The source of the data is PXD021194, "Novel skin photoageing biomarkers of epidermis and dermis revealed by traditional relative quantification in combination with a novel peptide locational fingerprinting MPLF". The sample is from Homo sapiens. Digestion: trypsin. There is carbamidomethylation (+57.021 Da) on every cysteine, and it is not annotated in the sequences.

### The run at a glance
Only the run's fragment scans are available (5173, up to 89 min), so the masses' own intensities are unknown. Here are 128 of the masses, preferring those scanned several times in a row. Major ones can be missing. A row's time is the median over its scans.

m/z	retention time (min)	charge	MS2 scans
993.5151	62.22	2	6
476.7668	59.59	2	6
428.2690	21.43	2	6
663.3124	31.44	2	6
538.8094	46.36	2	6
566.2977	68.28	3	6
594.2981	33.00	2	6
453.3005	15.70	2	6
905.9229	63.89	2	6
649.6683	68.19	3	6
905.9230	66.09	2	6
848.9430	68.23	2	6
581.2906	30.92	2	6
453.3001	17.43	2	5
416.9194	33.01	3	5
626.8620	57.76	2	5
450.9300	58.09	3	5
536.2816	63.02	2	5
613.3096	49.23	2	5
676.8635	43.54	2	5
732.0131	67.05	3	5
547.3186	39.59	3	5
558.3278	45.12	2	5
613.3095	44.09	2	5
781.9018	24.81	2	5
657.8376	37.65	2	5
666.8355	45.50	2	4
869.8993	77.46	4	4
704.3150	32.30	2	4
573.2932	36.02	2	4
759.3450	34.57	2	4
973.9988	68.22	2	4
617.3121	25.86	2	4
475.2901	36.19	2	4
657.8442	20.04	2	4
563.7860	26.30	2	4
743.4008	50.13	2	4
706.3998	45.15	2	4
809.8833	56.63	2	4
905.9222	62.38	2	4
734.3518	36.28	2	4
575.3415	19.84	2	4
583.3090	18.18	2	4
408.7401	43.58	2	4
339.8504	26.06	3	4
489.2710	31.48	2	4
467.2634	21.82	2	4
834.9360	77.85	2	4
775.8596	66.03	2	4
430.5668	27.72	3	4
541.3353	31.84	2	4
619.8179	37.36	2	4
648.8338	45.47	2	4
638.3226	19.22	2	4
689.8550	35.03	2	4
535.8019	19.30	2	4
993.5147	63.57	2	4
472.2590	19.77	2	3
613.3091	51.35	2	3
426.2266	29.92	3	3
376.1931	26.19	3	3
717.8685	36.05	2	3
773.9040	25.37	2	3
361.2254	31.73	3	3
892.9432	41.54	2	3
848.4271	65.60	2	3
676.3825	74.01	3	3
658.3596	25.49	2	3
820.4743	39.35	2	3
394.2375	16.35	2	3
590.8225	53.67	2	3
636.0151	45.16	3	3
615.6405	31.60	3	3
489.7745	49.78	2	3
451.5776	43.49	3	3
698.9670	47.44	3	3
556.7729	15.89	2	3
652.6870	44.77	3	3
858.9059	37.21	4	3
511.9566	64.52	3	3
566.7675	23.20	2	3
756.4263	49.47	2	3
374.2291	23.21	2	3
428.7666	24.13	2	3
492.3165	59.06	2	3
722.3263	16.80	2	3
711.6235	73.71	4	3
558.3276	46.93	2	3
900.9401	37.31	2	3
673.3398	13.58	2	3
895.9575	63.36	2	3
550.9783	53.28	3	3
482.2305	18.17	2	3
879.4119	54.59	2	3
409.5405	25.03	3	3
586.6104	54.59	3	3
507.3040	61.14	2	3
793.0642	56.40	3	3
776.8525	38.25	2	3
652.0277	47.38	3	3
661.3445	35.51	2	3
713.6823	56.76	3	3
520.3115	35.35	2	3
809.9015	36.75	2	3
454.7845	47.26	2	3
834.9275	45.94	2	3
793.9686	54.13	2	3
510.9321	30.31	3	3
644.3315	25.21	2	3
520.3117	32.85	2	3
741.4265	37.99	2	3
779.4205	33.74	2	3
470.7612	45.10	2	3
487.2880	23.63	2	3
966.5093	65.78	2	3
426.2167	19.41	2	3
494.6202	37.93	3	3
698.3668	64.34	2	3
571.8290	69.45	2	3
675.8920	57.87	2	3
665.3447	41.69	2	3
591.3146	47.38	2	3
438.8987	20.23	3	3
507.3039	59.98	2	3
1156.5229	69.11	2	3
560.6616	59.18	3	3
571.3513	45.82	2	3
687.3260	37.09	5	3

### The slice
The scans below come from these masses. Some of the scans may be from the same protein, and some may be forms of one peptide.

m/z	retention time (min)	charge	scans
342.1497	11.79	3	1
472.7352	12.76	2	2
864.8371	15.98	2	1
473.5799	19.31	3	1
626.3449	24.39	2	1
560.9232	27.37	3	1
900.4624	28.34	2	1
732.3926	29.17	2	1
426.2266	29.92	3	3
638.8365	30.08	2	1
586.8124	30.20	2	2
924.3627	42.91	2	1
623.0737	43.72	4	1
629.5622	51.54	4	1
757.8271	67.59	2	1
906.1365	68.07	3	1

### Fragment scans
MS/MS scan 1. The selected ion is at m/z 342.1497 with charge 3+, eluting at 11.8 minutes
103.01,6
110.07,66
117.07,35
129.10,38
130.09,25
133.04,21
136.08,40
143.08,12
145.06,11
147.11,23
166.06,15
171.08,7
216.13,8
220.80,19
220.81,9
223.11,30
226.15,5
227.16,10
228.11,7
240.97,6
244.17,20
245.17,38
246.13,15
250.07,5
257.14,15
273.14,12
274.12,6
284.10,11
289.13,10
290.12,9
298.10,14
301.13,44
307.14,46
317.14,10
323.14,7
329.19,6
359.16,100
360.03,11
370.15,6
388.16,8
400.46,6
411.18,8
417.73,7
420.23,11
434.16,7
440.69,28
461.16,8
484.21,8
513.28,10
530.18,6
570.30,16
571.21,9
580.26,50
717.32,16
ID: GSYHCICK (prob. 99%)
Protein: Fibrillin-1 (FBN1, P35555)
Fragment matches: 359.16 y5 2+, 110.07 H immonium, 580.26 y4, 307.14 y2, 301.13 int(YH), 136.08 Y immonium, 129.10 y1-H2O, 117.07 a2, 440.69 y6 2+, 130.09 y1-NH3, 147.11 y1, 133.04 C(cam) immonium, 717.32 y5, 246.13 int(CI-CO), 298.10 int(HC), 273.14 int(YH-CO), 145.06 b2, 420.23 y3, 289.13 y2-H2O, 571.21 int(HCIC), 290.12 b3-H2O, 461.16 int(YHC), 411.18 int(HCI), 484.21 y7 2+, 388.16 int(SYH), 323.14 y7 3+, 434.16 int(CIC), 370.15 int(SYH-H2O), 274.12 int(CI)

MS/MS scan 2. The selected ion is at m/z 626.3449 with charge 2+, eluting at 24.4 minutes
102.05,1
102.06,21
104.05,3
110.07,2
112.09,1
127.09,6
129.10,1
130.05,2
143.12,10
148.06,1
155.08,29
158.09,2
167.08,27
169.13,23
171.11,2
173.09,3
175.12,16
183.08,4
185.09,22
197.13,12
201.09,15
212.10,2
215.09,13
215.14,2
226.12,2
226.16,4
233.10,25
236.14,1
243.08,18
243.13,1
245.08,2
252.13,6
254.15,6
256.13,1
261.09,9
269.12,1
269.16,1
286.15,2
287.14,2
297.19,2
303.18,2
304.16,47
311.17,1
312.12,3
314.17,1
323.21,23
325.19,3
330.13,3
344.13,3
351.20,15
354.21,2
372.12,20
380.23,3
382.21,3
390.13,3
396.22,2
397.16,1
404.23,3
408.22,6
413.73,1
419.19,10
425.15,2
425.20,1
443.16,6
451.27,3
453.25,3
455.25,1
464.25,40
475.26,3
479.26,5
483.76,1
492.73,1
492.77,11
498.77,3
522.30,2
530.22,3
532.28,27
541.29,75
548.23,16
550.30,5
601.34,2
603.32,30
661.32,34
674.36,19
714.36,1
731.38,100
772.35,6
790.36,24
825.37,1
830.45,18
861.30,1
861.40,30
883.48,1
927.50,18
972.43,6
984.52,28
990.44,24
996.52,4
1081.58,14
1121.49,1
ID: GIPGPVGAAGATGAR (prob. 99%)
Protein: Collagen alpha-2(I) chain (COL1A2, P08123)
Fragment matches: 731.38 y9, 541.29 y13 2+, 464.25 y11 2+, 603.32 y7, 155.08 int(PG), 984.52 y12, 532.28 y6, 169.13 int(PV-CO), 674.36 y8, 927.50 y11, 830.45 y10, 175.12 y1, 351.20 int(PGPV), 1081.58 y13, 197.13 int(PV), 492.77 y12 2+, 143.12 a2, 252.13 int(PGP), 254.15 int(GPV), 127.09 int(PG-CO), 408.22 int(PGPVG), 479.26 int(PGPVGA), 404.23 y4, 173.09 int(AT), 325.19 b4, 475.26 y5, 453.25 int(PVGAAG), 158.09 y1-NH3, 286.15 y3-NH3, 171.11 b2, 297.19 a4, 396.22 int(PVGAA), 303.18 y3, 287.14 int(GATG), 483.76 y12-H2O 2+, 311.17 int(GPVG), 714.36 y9-NH3, 112.09 R-NH3 immonium, 455.25 y11-H2O 2+
Likely interfering peptide: EMEAELEDER, 2+, precursor 625.76. Ions: 261.09 b2, 304.16 y2, 390.13 b3, 419.19 y3, 548.23 y4, 661.32 y5, 790.36 y6, 861.40 y7, 990.44 y8, 1121.49 y9

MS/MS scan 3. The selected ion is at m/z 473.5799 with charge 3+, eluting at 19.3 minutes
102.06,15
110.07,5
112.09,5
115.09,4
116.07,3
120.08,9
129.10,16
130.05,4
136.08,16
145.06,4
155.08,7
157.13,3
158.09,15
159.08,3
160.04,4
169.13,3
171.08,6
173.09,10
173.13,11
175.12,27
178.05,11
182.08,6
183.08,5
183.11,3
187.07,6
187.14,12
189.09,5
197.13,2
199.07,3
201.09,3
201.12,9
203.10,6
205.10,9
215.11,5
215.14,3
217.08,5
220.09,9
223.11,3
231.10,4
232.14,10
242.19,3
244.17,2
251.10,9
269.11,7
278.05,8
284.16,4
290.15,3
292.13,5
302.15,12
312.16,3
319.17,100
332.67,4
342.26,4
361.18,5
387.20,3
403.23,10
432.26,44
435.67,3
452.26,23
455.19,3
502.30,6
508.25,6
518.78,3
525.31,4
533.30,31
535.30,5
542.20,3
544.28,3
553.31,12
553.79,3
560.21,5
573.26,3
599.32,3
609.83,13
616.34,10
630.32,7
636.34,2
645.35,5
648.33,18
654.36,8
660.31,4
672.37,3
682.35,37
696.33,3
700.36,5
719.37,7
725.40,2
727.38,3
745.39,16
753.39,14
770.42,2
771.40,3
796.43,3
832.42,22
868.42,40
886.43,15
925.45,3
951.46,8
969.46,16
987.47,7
ID: EALRTEADTISGR (prob. 99%)
Protein: Olfactomedin-like protein 3 (OLFML3, Q9NRN5)
Fragment matches: 319.17 y3, 432.26 y4, 868.42 b8-H2O, 682.35 b6-H2O, 533.30 y5, 175.12 y1, 452.26 b4-H2O, 648.33 y6, 969.46 b9-H2O, 158.09 y1-NH3, 102.06 a1, 886.43 b8, 753.39 b7-H2O, 609.83 y11 2+, 553.31 b5-H2O, 187.14 int(TI-CO), 302.15 y3-NH3, 173.13 int(IS-CO), 232.14 y2, 173.09 a2, 201.12 int(IS), 630.32 y6-H2O, 719.37 y7, 987.47 b9, 187.07 int(AD), 203.10 int(TE-CO), 215.11 y2-NH3, 645.35 y12 2+, 217.08 int(DT), 700.36 b6, 183.08 b2-H2O, 189.09 int(DT-CO), 112.09 R-NH3 immonium, 231.10 int(TE), 145.06 int(SG), 199.07 int(DT-H2O), 183.11 int(IS-H2O), 159.08 int(AD-CO), 387.20 int(RTE), 544.28 y10-H2O 2+, 215.14 int(TI), 672.37 a6, 771.40 b7, 201.09 b2, 636.34 y12-H2O 2+, 197.13 int(TI-H2O)

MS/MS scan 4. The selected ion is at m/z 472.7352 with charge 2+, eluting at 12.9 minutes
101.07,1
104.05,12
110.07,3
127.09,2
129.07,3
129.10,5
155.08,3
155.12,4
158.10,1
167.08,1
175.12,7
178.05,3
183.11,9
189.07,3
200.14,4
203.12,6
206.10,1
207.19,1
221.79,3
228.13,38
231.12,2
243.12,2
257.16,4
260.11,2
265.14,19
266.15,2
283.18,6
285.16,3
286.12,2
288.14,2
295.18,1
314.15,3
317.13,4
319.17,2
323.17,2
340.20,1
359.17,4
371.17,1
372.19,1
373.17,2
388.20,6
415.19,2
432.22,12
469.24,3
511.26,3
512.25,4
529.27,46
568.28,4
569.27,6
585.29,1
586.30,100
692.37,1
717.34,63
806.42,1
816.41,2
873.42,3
ID: AGVMGPP(ox)GSR (prob. 98%)
Protein: Collagen alpha-2(I) chain (COL1A2, P08123)
Fragment matches: 586.30 y6, 717.34 y7, 529.27 y5, 228.13 b3, 265.14 y5 2+, 104.05 M immonium, 432.22 y4, 175.12 y1, 203.12 int(VM-CO), 569.27 y6-NH3, 200.14 a3, 512.25 y5-NH3, 359.17 b4, 568.28 y6-H2O, 189.07 int(MG), 511.26 y5-H2O, 155.08 int(GP), 129.07 b2, 873.42 y9, 415.19 y4-NH3, 127.09 int(GP-CO), 231.12 int(VM), 288.14 int(GVM), 816.41 y8, 286.12 int(MGP), 319.17 y3, 101.07 a2

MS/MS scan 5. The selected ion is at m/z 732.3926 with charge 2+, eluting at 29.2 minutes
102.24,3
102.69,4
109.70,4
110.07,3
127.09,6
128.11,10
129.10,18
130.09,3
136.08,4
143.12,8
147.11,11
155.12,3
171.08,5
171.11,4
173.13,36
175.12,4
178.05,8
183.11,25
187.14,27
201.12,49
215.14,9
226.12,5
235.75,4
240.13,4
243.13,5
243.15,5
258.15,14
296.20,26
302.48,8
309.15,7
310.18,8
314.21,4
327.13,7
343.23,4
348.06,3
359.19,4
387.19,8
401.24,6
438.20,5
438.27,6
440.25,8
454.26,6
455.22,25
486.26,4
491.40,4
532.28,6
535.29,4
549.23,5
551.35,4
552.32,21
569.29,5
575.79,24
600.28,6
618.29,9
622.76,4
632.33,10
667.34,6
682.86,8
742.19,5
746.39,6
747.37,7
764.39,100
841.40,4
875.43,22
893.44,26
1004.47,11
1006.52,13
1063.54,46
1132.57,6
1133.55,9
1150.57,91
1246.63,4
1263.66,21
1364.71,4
ID: VTISGLEPDNKYK (prob. 99%)
Protein: Tenascin-X (TNXB, P22105)
Fragment matches: 764.39 y6, 1150.57 y10, 201.12 b2, 1063.54 y9, 173.13 a2, 187.14 int(TI-CO), 893.44 y7, 296.20 b3-H2O, 455.22 int(PDNK), 183.11 b2-H2O, 575.79 y10 2+, 875.43 y7-H2O, 1263.66 y11, 552.32 y4, 129.10 y1-H2O, 258.15 int(ISG), 1006.52 y8, 147.11 y1, 632.33 y11 2+, 618.29 int(PDNKY), 1133.55 y10-NH3, 215.14 int(TI), 310.18 y2, 440.25 b5-H2O, 387.19 int(SGLE), 143.12 int(GL-CO), 682.86 y12 2+, 327.13 int(PDN), 747.37 y6-NH3, 1132.57 y10-H2O, 401.24 b4, 438.27 y3, 746.39 y6-H2O, 532.28 y9 2+, 667.34 y5, 243.15 int(NK), 243.13 int(LE), 569.29 b11-NH3 2+, 240.13 int(ISG-H2O), 1246.63 y11-NH3, 136.08 Y immonium, 359.19 int(TISG), 535.29 y4-NH3, 1364.71 y12, 171.11 int(GL), 314.21 b3, 130.09 y1-NH3

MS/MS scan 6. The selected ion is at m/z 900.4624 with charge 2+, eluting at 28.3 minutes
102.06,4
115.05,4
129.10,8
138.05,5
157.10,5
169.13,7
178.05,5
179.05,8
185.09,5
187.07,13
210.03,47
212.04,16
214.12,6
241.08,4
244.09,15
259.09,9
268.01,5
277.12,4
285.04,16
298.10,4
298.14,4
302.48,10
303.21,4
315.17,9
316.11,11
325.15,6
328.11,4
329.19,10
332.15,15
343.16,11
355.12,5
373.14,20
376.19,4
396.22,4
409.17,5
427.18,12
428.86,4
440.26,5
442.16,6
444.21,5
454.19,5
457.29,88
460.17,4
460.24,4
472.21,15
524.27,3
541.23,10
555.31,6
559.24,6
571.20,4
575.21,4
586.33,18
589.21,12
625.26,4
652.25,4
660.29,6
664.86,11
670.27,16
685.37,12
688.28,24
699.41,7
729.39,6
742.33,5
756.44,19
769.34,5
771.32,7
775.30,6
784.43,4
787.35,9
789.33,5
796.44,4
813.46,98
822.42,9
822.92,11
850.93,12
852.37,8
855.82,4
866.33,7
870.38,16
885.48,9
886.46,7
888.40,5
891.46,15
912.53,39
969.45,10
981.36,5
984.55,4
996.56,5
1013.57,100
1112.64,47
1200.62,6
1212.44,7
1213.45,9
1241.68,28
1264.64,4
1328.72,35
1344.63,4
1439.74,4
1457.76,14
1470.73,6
ID: VGGEESEVTVGGLEPGRK (prob. 99%)
Protein: Tenascin-X (TNXB, P22105)
Fragment matches: 1013.57 y10, 813.46 y8, 457.29 y4, 1112.64 y11, 912.53 y9, 1328.72 y13, 1241.68 y12, 688.28 b7, 373.14 int(GGEE), 756.44 y7, 586.33 y5, 670.27 b7-H2O, 870.38 b9-H2O, 472.21 b5, 244.09 int(GGE), 891.46 p-H2O 2+, 1457.76 y14, 187.07 int(GE), 850.93 y17 2+, 822.92 y16 2+ M+1, 343.16 b4, 664.86 y13 2+, 316.11 int(GEE), 541.23 b6-H2O, 969.45 b10-H2O, 822.42 y16 2+, 259.09 int(EE), 315.17 a4, 787.35 b8, 129.10 a2, 699.41 y6, 729.39 y14 2+, 214.12 b3, 559.24 b6, 325.15 b4-H2O, 660.29 a7, 440.26 y4-NH3, 769.34 b8-H2O, 157.10 b2, 996.56 y10-NH3, 444.21 a5, 888.40 b9, 454.19 b5-H2O, 115.05 int(GG), 796.44 y8-NH3, 102.06 E immonium, 303.21 y2, 241.08 int(EE-H2O)

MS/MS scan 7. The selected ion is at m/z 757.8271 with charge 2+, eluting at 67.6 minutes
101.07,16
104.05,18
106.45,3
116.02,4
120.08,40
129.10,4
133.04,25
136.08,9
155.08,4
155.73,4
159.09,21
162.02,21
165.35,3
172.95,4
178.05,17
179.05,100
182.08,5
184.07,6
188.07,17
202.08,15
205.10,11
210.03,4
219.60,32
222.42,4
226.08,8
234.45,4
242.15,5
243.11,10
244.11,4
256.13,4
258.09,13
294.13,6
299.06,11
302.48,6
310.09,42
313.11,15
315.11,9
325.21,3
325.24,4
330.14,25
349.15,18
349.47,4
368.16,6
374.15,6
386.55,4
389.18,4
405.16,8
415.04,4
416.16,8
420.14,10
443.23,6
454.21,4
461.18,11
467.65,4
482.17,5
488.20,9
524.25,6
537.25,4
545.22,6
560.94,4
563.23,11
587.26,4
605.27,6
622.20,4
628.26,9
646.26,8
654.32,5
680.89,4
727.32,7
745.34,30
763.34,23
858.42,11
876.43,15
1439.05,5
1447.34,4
ID: TGPCFTVISNQMC (prob. 99%)
Protein: Fibrillin-1 (FBN1, P35555)
Fragment matches: 179.05 y1, 310.09 y2, 120.08 F immonium, 745.34 b7-H2O, 133.04 C(cam) immonium, 330.14 int(SNQ), 763.34 b7, 104.05 M immonium, 101.07 Q immonium, 876.43 b8, 858.42 b8-H2O, 563.23 b5, 461.18 int(SNQM), 420.14 y3-H2O, 315.11 int(GPC), 405.16 int(PCF), 646.26 b6-H2O, 416.16 b4, 605.27 int(PCFTV), 443.23 int(ISNQ), 545.22 b5-H2O, 374.15 int(NQM), 622.20 y5-NH3, 256.13 b3

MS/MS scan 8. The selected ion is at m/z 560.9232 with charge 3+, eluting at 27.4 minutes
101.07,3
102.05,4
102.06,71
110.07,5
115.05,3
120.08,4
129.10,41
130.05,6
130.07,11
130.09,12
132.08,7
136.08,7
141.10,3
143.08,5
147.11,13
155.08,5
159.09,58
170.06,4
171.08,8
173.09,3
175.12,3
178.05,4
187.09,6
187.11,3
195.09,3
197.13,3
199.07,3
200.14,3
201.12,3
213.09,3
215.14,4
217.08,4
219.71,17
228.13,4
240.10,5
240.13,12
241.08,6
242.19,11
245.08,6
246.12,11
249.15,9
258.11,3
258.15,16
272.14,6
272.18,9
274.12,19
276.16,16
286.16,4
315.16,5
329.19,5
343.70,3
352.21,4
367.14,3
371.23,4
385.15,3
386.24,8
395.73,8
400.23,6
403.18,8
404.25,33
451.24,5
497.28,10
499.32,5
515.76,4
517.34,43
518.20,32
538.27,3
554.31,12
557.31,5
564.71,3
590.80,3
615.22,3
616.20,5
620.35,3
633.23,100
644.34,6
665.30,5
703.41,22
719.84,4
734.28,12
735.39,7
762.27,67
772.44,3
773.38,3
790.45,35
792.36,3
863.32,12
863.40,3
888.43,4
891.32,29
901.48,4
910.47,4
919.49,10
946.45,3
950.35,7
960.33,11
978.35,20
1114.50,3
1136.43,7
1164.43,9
ID: WEMDEAESWIKEK (prob. 99%)
Protein: Spectrin beta chain, erythrocytic (SPTB, P11277)
Fragment matches: 102.06 E immonium, 762.27 b6, 159.09 W immonium, 517.34 y4, 129.10 y1-H2O, 790.45 y6, 404.25 y3, 891.32 b7, 703.41 y5, 978.35 b8, 258.15 y2-H2O, 276.16 y2, 147.11 y1, 863.32 a7, 734.28 a6, 130.09 y1-NH3, 960.33 b8-H2O, 919.49 y7, 1164.43 b9, 386.24 y3-H2O, 395.73 y6 2+, 1136.43 a9, 950.35 a8, 557.31 int(WIKE), 451.24 y7-H2O 2+, 499.32 y4-H2O, 352.21 y5 2+, 371.23 int(IKE), 901.48 y7-H2O, 772.44 y6-H2O, 343.70 y5-NH3 2+

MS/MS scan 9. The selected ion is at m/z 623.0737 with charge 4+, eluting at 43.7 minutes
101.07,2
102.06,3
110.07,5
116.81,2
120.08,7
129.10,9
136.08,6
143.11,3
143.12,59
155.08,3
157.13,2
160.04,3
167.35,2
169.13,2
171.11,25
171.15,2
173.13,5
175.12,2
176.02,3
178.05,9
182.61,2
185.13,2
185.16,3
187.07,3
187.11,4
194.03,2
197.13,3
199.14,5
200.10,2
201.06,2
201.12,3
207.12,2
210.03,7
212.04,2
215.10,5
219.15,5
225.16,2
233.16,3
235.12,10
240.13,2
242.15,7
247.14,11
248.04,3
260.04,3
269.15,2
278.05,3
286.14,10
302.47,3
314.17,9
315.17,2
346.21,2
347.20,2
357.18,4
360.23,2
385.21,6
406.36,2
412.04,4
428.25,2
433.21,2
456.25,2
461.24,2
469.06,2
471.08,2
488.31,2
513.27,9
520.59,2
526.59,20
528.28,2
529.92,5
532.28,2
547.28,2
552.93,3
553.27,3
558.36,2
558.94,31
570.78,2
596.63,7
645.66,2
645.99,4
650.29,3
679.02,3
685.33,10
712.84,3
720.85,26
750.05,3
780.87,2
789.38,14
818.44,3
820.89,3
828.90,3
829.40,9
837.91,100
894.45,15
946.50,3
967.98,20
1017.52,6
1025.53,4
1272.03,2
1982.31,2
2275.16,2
ID: GLADVVFLPHATQDNAHRAEATR (prob. 99%)
Protein: Collagen alpha-1(VII) chain (COL7A1, Q02388)
Fragment matches: 837.91 y15 2+, 143.12 a2, 558.94 y15 3+, 720.85 y13 2+, 171.11 b2, 526.59 y14 3+, 967.98 y17 2+, 894.45 y16 2+, 789.38 y14 2+, 247.14 int(VF), 286.14 int(ADV), 685.33 y12 2+, 235.12 int(PH), 513.27 y9 2+, 314.17 int(DVV), 829.40 y15-NH3 2+, 120.08 F immonium, 242.15 b3, 596.63 y16 3+, 1017.52 y18 2+, 385.21 int(ADVV), 219.15 int(VF-CO), 215.10 int(DV), 110.07 H immonium, 199.14 int(VV), 187.11 int(DV-CO), 645.99 y17 3+ M+1, 357.18 b4, 1025.53 y9, 828.90 y15-H2O 2+, 187.07 int(AD), 102.06 E immonium, 750.05 y20 3+, 650.29 int(PHATQD), 645.66 y17 3+, 456.25 b5, 175.12 y1, 207.12 int(PH-CO), 360.23 int(VFL), 461.24 int(DVVF), 185.13 int(LA), 346.21 int(VVF), 347.20 y3, 570.78 y10 2+, 171.15 int(VV-CO), 547.28 y5, 428.25 a5, 101.07 Q immonium, 780.87 y14-NH3 2+, 157.13 int(LA-CO)

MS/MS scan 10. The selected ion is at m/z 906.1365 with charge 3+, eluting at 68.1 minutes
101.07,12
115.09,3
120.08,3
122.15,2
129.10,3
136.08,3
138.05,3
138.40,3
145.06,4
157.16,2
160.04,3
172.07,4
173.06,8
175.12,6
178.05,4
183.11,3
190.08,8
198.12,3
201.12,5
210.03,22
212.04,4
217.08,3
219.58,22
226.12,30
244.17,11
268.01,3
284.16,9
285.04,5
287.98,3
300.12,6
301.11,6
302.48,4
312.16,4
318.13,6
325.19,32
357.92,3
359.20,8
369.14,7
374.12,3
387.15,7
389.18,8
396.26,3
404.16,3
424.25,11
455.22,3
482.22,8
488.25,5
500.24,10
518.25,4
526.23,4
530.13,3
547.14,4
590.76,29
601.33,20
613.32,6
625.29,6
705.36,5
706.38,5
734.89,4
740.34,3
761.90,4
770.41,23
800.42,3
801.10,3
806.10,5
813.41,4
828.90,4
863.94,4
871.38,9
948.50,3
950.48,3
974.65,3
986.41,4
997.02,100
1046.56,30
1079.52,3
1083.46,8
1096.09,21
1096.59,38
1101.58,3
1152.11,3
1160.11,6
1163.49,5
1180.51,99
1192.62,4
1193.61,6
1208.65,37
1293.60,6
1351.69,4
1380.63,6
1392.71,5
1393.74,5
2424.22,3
ID: DGQPQVVPVAADQREVTIPDLEPSR (prob. 99%)
Protein: Tenascin-X (TNXB, P22105)
Fragment matches: 997.02 y18 2+, 1096.59 y20 2+ M+1, 1208.65 y22 2+, 325.19 int(PQV), 1046.56 y19 2+, 770.41 y13 2+, 1096.09 y20 2+, 601.33 y5, 101.07 Q immonium, 424.25 int(PQVV), 359.20 y3, 173.06 b2, 301.11 b3, 625.29 b6, 175.12 y1, 1160.11 y21 2+, 488.25 y4, 806.10 y22 3+, 1393.74 y12-H2O, 706.38 y12 2+, 145.06 a2, 813.41 y7, 761.90 y13-NH3 2+, 526.23 b5, 948.50 y17 2+, 455.22 int(PDLE)
Likely interfering peptide: ISETSLPPDMYECLR, 2+, precursor 905.92. Ions: 201.12 b2, 518.25 b5, 740.34 y5, 871.38 y6, 986.41 y7, 1083.46 y8, 1180.51 y9, 1293.60 y10, 1380.63 y11

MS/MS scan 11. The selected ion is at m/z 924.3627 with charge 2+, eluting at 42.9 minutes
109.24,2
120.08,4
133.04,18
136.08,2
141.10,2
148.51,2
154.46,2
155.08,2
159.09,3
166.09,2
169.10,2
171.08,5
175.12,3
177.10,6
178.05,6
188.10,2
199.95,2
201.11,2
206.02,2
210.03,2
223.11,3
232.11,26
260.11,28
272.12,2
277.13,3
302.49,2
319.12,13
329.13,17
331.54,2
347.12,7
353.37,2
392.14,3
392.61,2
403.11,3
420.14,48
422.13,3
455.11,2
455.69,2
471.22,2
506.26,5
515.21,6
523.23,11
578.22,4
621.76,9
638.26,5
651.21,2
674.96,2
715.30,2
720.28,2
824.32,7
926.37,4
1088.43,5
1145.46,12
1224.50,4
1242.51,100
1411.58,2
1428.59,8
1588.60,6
ID: CVCWPGYTGEDCSTR (prob. 99%)
Protein: Tenascin-X (TNXB, P22105)
Fragment matches: 1242.51 y11, 420.14 b3, 260.11 b2, 232.11 a2, 133.04 a1, 319.12 int(CW-CO), 1145.46 y10, 523.23 y4, 621.76 y11 2+, 1428.59 y12, 347.12 int(CW), 824.32 y7, 1588.60 y13, 1088.43 y9, 638.26 y5, 1224.50 y11-H2O, 392.14 a3, 175.12 y1, 159.09 W immonium, 155.08 int(PG), 136.08 Y immonium

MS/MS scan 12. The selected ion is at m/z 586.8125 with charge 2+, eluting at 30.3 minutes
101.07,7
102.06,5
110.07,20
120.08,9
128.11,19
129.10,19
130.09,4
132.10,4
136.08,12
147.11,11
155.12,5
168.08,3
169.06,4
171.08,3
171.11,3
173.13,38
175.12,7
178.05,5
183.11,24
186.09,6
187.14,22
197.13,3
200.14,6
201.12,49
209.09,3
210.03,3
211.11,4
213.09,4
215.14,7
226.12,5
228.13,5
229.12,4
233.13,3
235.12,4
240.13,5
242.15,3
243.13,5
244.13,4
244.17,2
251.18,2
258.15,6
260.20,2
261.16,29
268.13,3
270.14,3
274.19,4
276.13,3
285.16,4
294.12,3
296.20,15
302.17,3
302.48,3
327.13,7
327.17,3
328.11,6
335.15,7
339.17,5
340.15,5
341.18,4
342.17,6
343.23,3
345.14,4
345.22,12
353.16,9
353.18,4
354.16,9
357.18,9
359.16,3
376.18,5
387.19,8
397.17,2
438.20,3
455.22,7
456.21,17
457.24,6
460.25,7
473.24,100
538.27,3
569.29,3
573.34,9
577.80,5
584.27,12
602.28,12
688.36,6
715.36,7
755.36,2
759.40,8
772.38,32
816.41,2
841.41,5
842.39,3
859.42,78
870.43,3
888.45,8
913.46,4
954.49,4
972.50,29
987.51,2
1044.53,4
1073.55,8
Against scan 5, this peptide measures about 291.16 Da lighter. Shared peaks include scan 5's b2 and y1. Shifted by that mass: that scan's y4 to 261.16 (y2 here), y5 to 376.18 (y3 here), y6 to 473.24 (y4 here), y7 to 602.28 (y5 here), y8 to 715.36 (y6 here).
ID: VTISGLEPDNK (prob. 99%)
Protein: Tenascin-X (TNXB, P22105)
Fragment matches: 473.24 y4, 859.42 y8, 201.12 b2, 173.13 a2, 772.38 y7, 972.50 y9, 261.16 y2, 183.11 b2-H2O, 187.14 int(TI-CO), 129.10 y1-H2O, 456.21 y4-NH3, 296.20 b3-H2O, 602.28 y5, 584.27 y5-H2O, 147.11 y1, 387.19 int(SGLE), 1073.55 y10, 327.13 int(PDN), 455.22 y4-H2O, 215.14 int(TI), 715.36 y6, 258.15 int(ISG), 102.06 E immonium, 240.13 int(ISG-H2O), 841.41 y8-H2O, 376.18 y3, 243.13 int(LE), 130.09 y1-NH3, 244.13 y2-NH3, 954.49 y9-H2O, 213.09 int(PD), 842.39 y8-NH3, 171.11 int(GL), 302.17 int(TIS), 197.13 int(TI-H2O), 359.16 y3-NH3, 755.36 y7-NH3

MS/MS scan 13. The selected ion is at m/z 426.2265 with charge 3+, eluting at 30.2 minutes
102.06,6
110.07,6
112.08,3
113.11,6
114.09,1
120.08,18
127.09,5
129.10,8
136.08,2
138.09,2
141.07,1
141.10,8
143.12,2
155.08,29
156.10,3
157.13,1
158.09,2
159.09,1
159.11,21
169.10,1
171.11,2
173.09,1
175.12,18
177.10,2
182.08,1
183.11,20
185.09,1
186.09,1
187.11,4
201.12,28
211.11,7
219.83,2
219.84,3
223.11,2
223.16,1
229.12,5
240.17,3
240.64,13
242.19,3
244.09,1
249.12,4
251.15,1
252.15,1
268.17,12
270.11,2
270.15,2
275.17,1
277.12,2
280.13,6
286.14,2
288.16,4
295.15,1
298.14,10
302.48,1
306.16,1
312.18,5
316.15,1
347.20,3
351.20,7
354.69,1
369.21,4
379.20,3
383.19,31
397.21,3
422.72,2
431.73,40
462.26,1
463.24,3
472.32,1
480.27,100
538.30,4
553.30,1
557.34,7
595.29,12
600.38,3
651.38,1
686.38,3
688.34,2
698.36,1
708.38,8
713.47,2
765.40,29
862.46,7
ID: EVSVPGLDPAHR (prob. 99%)
Protein: Tenascin-X (TNXB, P22105)
Fragment matches: 480.27 y4, 431.73 y8 2+, 383.19 int(PGLD), 765.40 y7, 155.08 int(PG), 201.12 a2, 159.11 int(VS-CO), 175.12 y1, 240.64 y4 2+, 268.17 int(PGL), 595.29 y5, 298.14 b3-H2O, 708.38 y6, 141.10 int(PA-CO), 862.46 y8, 211.11 b2-H2O, 110.07 H immonium, 102.06 a1, 127.09 int(PG-CO), 312.18 y2, 229.12 b2, 187.11 int(VS), 288.16 a3, 397.21 b4-H2O, 463.24 y4-NH3, 143.12 int(GL-CO), 171.11 int(GL), 286.14 int(GLD), 158.09 y1-NH3, 422.72 y8-H2O 2+, 316.15 b3, 295.15 y2-NH3, 169.10 int(PA), 354.69 y6 2+, 306.16 int(PAH), 462.26 y4-H2O

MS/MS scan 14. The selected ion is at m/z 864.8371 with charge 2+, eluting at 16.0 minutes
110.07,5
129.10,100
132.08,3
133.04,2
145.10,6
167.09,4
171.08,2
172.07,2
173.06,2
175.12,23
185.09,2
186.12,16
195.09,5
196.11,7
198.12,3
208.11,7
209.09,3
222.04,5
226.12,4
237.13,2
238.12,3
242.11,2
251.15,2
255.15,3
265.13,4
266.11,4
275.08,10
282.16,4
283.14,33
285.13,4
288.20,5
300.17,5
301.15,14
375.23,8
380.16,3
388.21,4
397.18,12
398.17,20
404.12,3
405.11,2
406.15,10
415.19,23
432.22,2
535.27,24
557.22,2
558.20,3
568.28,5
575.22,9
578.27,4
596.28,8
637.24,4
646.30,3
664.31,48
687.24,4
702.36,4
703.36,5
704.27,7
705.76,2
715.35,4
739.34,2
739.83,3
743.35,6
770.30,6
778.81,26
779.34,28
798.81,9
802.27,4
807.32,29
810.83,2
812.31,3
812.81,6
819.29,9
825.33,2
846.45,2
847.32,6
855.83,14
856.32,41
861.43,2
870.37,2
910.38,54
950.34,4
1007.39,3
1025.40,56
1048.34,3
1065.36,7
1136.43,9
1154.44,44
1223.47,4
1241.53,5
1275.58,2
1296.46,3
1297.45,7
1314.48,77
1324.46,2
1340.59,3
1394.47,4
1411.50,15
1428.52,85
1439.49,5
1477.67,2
ID: DGKNCEDMDECSIR (prob. 99%)
Protein: Fibrillin-1 (FBN1, P35555)
Fragment matches: 1428.52 y11, 1314.48 y10, 1025.40 y8, 910.38 y7, 664.31 y5, 1154.44 y9, 856.32 p-NH3 2+, 283.14 b3-H2O, 807.32 y13 2+, 779.34 y6, 778.81 y12 2+, 535.27 y4, 175.12 y1, 415.19 b4, 398.17 b4-NH3, 186.12 int(GK), 1411.50 y11-NH3, 301.15 b3, 855.83 p-H2O 2+, 397.18 b4-H2O, 275.08 int(NC), 1136.43 y9-H2O, 798.81 y13-NH3 2+, 575.22 b5, 819.29 b7, 375.23 y3, 704.27 b6, 1297.45 y10-NH3, 1065.36 b9, 770.30 y12-NH3 2+, 300.17 int(GKN), 288.20 y2, 950.34 b8, 802.27 b7-NH3, 687.24 b6-NH3, 1296.46 y10-H2O, 558.20 b5-NH3, 646.30 y5-H2O, 404.12 int(NCE), 1007.39 y8-H2O, 1048.34 b9-NH3, 705.76 y11-H2O 2+, 557.22 b5-H2O, 133.04 C(cam) immonium, 405.11 int(CED), 173.06 b2

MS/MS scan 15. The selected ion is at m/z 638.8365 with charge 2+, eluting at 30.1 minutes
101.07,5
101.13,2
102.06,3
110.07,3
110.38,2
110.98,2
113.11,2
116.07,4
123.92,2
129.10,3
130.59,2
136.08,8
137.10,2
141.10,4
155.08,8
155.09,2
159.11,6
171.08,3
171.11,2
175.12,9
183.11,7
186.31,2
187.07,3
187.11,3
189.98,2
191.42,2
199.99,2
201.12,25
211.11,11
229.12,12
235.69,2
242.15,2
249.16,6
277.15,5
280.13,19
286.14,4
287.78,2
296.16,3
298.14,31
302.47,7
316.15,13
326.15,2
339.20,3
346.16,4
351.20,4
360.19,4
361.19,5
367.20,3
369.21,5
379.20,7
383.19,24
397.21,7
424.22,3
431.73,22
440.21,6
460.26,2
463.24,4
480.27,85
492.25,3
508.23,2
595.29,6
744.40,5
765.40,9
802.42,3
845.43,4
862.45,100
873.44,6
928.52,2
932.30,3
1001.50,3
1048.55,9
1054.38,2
Same neutral mass as scan 13, in a different charge state and at about the same time. Shared peaks include that scan's b2, b3, y1, y4, y5, y7, y8 and y8 2+.
ID: EVSVPGLDPAHR (prob. 99%)
Protein: Tenascin-X (TNXB, P22105)
Fragment matches: 862.45 y8, 480.27 y4, 298.14 b3-H2O, 201.12 a2, 383.19 int(PGLD), 431.73 y8 2+, 316.15 b3, 229.12 b2, 211.11 b2-H2O, 175.12 y1, 765.40 y7, 1048.55 y10, 155.08 int(PG), 397.21 b4-H2O, 159.11 int(VS-CO), 595.29 y5, 286.14 int(GLD), 845.43 y8-NH3, 463.24 y4-NH3, 187.11 int(VS), 102.06 a1, 110.07 H immonium, 171.11 int(GL)

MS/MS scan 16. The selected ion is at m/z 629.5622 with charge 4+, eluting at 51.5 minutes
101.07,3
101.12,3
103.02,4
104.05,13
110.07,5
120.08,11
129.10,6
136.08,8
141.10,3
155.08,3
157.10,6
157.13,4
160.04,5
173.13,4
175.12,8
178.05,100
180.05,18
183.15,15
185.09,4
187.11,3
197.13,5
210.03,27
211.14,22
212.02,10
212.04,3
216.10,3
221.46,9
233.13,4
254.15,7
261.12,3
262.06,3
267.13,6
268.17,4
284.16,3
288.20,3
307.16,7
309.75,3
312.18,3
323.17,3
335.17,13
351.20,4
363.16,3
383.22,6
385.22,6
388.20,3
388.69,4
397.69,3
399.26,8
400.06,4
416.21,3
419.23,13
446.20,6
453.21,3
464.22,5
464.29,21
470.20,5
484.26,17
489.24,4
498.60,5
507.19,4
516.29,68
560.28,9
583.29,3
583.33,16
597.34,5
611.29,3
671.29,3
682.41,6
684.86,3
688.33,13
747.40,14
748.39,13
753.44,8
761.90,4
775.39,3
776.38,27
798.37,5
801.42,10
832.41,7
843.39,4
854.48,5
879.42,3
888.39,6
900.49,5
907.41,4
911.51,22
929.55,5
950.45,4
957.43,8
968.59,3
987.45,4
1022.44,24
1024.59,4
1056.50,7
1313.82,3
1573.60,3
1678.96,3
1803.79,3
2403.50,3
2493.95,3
ID: IRDMPYMDPSGNNLGTAVVTAHR (prob. 99%)
Protein: Collagen alpha-1(VII) chain (COL7A1, Q02388)
Fragment matches: 776.38 b6, 1022.44 b8, 911.51 y9, 484.26 y4, 583.33 y5, 747.40 y15 2+, 104.05 M immonium, 175.12 y1, 136.08 Y immonium, 753.44 y7, 307.16 b5 2+, 383.22 y3, 385.22 b3, 682.41 y6, 854.48 y8, 110.07 H immonium, 498.60 y15 3+, 470.20 int(PSGNN), 1024.59 y10, 907.41 b7, 388.69 b6 2+, 507.19 int(DMPY), 583.29 int(PSGNNL), 879.42 a7, 312.18 y2

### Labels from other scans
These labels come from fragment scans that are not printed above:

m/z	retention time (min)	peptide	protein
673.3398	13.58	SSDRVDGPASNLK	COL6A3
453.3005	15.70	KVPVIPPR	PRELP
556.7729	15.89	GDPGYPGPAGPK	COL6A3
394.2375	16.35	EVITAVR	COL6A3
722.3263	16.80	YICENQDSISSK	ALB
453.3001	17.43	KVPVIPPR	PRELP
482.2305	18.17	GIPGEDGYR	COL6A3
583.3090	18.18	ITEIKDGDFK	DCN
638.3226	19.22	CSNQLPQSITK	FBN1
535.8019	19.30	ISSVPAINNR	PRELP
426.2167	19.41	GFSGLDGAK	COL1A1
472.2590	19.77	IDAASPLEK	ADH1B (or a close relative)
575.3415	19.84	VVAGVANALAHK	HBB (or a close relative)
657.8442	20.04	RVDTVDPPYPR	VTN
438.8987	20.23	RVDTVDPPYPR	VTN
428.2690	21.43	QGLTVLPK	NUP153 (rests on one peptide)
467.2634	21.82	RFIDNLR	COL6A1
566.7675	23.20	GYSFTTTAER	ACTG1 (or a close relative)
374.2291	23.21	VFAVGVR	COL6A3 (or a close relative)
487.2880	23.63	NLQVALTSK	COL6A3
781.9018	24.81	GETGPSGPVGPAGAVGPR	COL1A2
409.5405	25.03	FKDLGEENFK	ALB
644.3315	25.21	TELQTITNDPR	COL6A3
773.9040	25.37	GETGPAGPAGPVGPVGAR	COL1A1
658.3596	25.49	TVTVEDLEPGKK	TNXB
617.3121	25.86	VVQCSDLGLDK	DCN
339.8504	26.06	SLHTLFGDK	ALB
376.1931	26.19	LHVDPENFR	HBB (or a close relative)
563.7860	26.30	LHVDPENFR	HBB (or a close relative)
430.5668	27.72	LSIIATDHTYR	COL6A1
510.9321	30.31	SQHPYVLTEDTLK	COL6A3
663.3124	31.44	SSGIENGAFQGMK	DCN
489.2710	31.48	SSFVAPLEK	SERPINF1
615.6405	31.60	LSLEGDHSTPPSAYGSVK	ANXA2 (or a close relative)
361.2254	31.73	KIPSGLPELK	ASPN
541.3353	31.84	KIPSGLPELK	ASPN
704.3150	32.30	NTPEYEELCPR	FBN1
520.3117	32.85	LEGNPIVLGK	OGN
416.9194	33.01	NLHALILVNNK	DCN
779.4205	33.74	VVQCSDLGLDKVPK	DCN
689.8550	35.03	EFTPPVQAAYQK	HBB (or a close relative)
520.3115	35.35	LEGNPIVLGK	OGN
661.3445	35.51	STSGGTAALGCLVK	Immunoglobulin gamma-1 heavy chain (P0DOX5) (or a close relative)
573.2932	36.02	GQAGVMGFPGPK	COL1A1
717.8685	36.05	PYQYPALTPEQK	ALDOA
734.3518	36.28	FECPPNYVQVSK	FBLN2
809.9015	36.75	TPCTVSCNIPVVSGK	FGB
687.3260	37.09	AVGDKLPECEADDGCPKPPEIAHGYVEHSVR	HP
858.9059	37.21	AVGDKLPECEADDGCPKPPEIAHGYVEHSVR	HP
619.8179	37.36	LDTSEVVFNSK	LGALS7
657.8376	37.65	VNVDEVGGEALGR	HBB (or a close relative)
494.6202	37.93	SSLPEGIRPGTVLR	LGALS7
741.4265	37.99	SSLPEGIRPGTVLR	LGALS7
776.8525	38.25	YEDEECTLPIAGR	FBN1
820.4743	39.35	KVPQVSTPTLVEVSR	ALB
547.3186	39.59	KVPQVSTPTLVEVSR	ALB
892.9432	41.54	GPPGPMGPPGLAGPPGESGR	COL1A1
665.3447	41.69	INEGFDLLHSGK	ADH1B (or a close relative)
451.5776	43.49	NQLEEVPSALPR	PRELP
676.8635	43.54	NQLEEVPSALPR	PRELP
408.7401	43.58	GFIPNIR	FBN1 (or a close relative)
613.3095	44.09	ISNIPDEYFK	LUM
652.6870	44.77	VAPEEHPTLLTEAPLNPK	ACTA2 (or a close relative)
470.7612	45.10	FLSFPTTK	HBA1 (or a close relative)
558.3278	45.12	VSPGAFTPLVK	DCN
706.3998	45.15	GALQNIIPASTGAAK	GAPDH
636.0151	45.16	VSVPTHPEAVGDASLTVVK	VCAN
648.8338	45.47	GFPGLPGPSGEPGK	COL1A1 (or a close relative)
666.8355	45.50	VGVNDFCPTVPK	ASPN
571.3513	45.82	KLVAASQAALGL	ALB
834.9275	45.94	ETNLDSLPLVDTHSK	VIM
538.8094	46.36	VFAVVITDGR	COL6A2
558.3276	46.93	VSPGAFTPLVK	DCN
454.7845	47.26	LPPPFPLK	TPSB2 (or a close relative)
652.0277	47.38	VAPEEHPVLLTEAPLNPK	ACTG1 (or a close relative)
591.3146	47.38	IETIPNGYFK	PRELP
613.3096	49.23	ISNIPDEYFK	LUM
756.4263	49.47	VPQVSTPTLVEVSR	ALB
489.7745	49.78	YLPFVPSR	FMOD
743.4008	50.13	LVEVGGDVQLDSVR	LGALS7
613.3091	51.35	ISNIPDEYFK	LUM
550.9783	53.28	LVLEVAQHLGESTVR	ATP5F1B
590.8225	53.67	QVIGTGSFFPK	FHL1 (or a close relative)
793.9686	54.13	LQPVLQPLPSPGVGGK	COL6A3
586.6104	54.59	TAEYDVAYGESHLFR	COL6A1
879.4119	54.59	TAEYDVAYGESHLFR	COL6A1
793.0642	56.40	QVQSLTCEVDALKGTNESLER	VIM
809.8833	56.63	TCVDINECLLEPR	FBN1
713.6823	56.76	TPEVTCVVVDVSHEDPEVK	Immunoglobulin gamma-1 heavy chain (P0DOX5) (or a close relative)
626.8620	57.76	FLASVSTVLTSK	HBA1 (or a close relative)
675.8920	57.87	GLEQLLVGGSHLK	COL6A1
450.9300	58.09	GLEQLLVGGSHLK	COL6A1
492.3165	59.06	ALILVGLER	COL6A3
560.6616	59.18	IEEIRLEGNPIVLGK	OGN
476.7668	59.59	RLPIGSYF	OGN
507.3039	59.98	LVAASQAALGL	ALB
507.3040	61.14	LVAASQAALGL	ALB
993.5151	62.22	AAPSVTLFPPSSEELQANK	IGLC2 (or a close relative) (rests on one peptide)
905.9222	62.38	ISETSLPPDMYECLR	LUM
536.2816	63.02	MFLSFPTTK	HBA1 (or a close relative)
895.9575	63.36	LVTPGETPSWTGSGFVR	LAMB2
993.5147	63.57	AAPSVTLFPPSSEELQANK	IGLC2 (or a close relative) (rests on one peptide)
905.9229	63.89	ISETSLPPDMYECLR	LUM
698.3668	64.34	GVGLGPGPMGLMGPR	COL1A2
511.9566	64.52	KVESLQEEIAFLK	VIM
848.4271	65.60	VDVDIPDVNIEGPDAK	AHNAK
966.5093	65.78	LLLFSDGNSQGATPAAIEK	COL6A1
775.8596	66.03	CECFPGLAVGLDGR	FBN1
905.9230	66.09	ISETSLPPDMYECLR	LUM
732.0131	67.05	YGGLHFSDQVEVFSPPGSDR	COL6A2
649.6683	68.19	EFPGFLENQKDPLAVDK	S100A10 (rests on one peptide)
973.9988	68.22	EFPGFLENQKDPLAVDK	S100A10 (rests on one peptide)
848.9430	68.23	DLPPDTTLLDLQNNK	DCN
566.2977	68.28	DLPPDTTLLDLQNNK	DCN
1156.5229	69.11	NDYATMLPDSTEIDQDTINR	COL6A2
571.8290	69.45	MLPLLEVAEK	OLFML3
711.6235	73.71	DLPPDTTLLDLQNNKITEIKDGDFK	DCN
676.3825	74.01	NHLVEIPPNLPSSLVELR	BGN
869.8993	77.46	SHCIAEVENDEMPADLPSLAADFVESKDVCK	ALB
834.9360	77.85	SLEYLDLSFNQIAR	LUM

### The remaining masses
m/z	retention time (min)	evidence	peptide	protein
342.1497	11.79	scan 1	GSYHCICK	FBN1
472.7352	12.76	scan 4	AGVMGPP(ox)GSR	COL1A2
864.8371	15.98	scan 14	DGKNCEDMDECSIR	FBN1
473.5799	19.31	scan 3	EALRTEADTISGR	OLFML3
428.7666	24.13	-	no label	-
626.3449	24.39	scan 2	GIPGPVGAAGATGAR	COL1A2
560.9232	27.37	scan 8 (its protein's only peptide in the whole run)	WEMDEAESWIKEK	SPTB (rests on one peptide)
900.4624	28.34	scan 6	VGGEESEVTVGGLEPGRK	TNXB
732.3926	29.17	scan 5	VTISGLEPDNKYK	TNXB
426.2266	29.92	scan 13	EVSVPGLDPAHR	TNXB
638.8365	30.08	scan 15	EVSVPGLDPAHR	TNXB
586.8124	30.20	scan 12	VTISGLEPDNK	TNXB
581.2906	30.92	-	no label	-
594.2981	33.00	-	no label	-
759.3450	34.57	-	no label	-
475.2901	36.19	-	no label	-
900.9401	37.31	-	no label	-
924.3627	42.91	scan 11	CVCWPGYTGEDCSTR	TNXB
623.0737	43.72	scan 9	GLADVVFLPHATQDNAHRAEATR	COL7A1
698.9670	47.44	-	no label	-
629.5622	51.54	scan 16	IRDMPYMDPSGNNLGTAVVTAHR	COL7A1
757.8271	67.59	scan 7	TGPCFTVISNQMC	FBN1
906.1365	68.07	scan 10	DGQPQVVPVAADQREVTIPDLEPSR	TNXB

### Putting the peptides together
- Scans 1, 7 and 14: 3 peptides of Fibrillin-1 (FBN1, P35555). These scans cover residues 183-195, 566-579 and 2423-2430 of its 2871 residues.
- Scans 2 and 4: 2 peptides of Collagen alpha-2(I) chain (COL1A2, P08123). These scans cover residues 328-342 and 414-423 of its 1366 residues.
- Scans 5, 6, 10, 11, 12, 13 and 15: 6 peptides of Tenascin-X (TNXB, P22105). These scans cover residues 357-371, 1615-1639, 1828-1839, 2141-2158 and 2356-2368 of its 4244 residues.
- Scans 9 and 16: 2 peptides of Collagen alpha-1(VII) chain (COL7A1, Q02388). These scans cover residues 1051-1073 and 1121-1143 of its 2944 residues.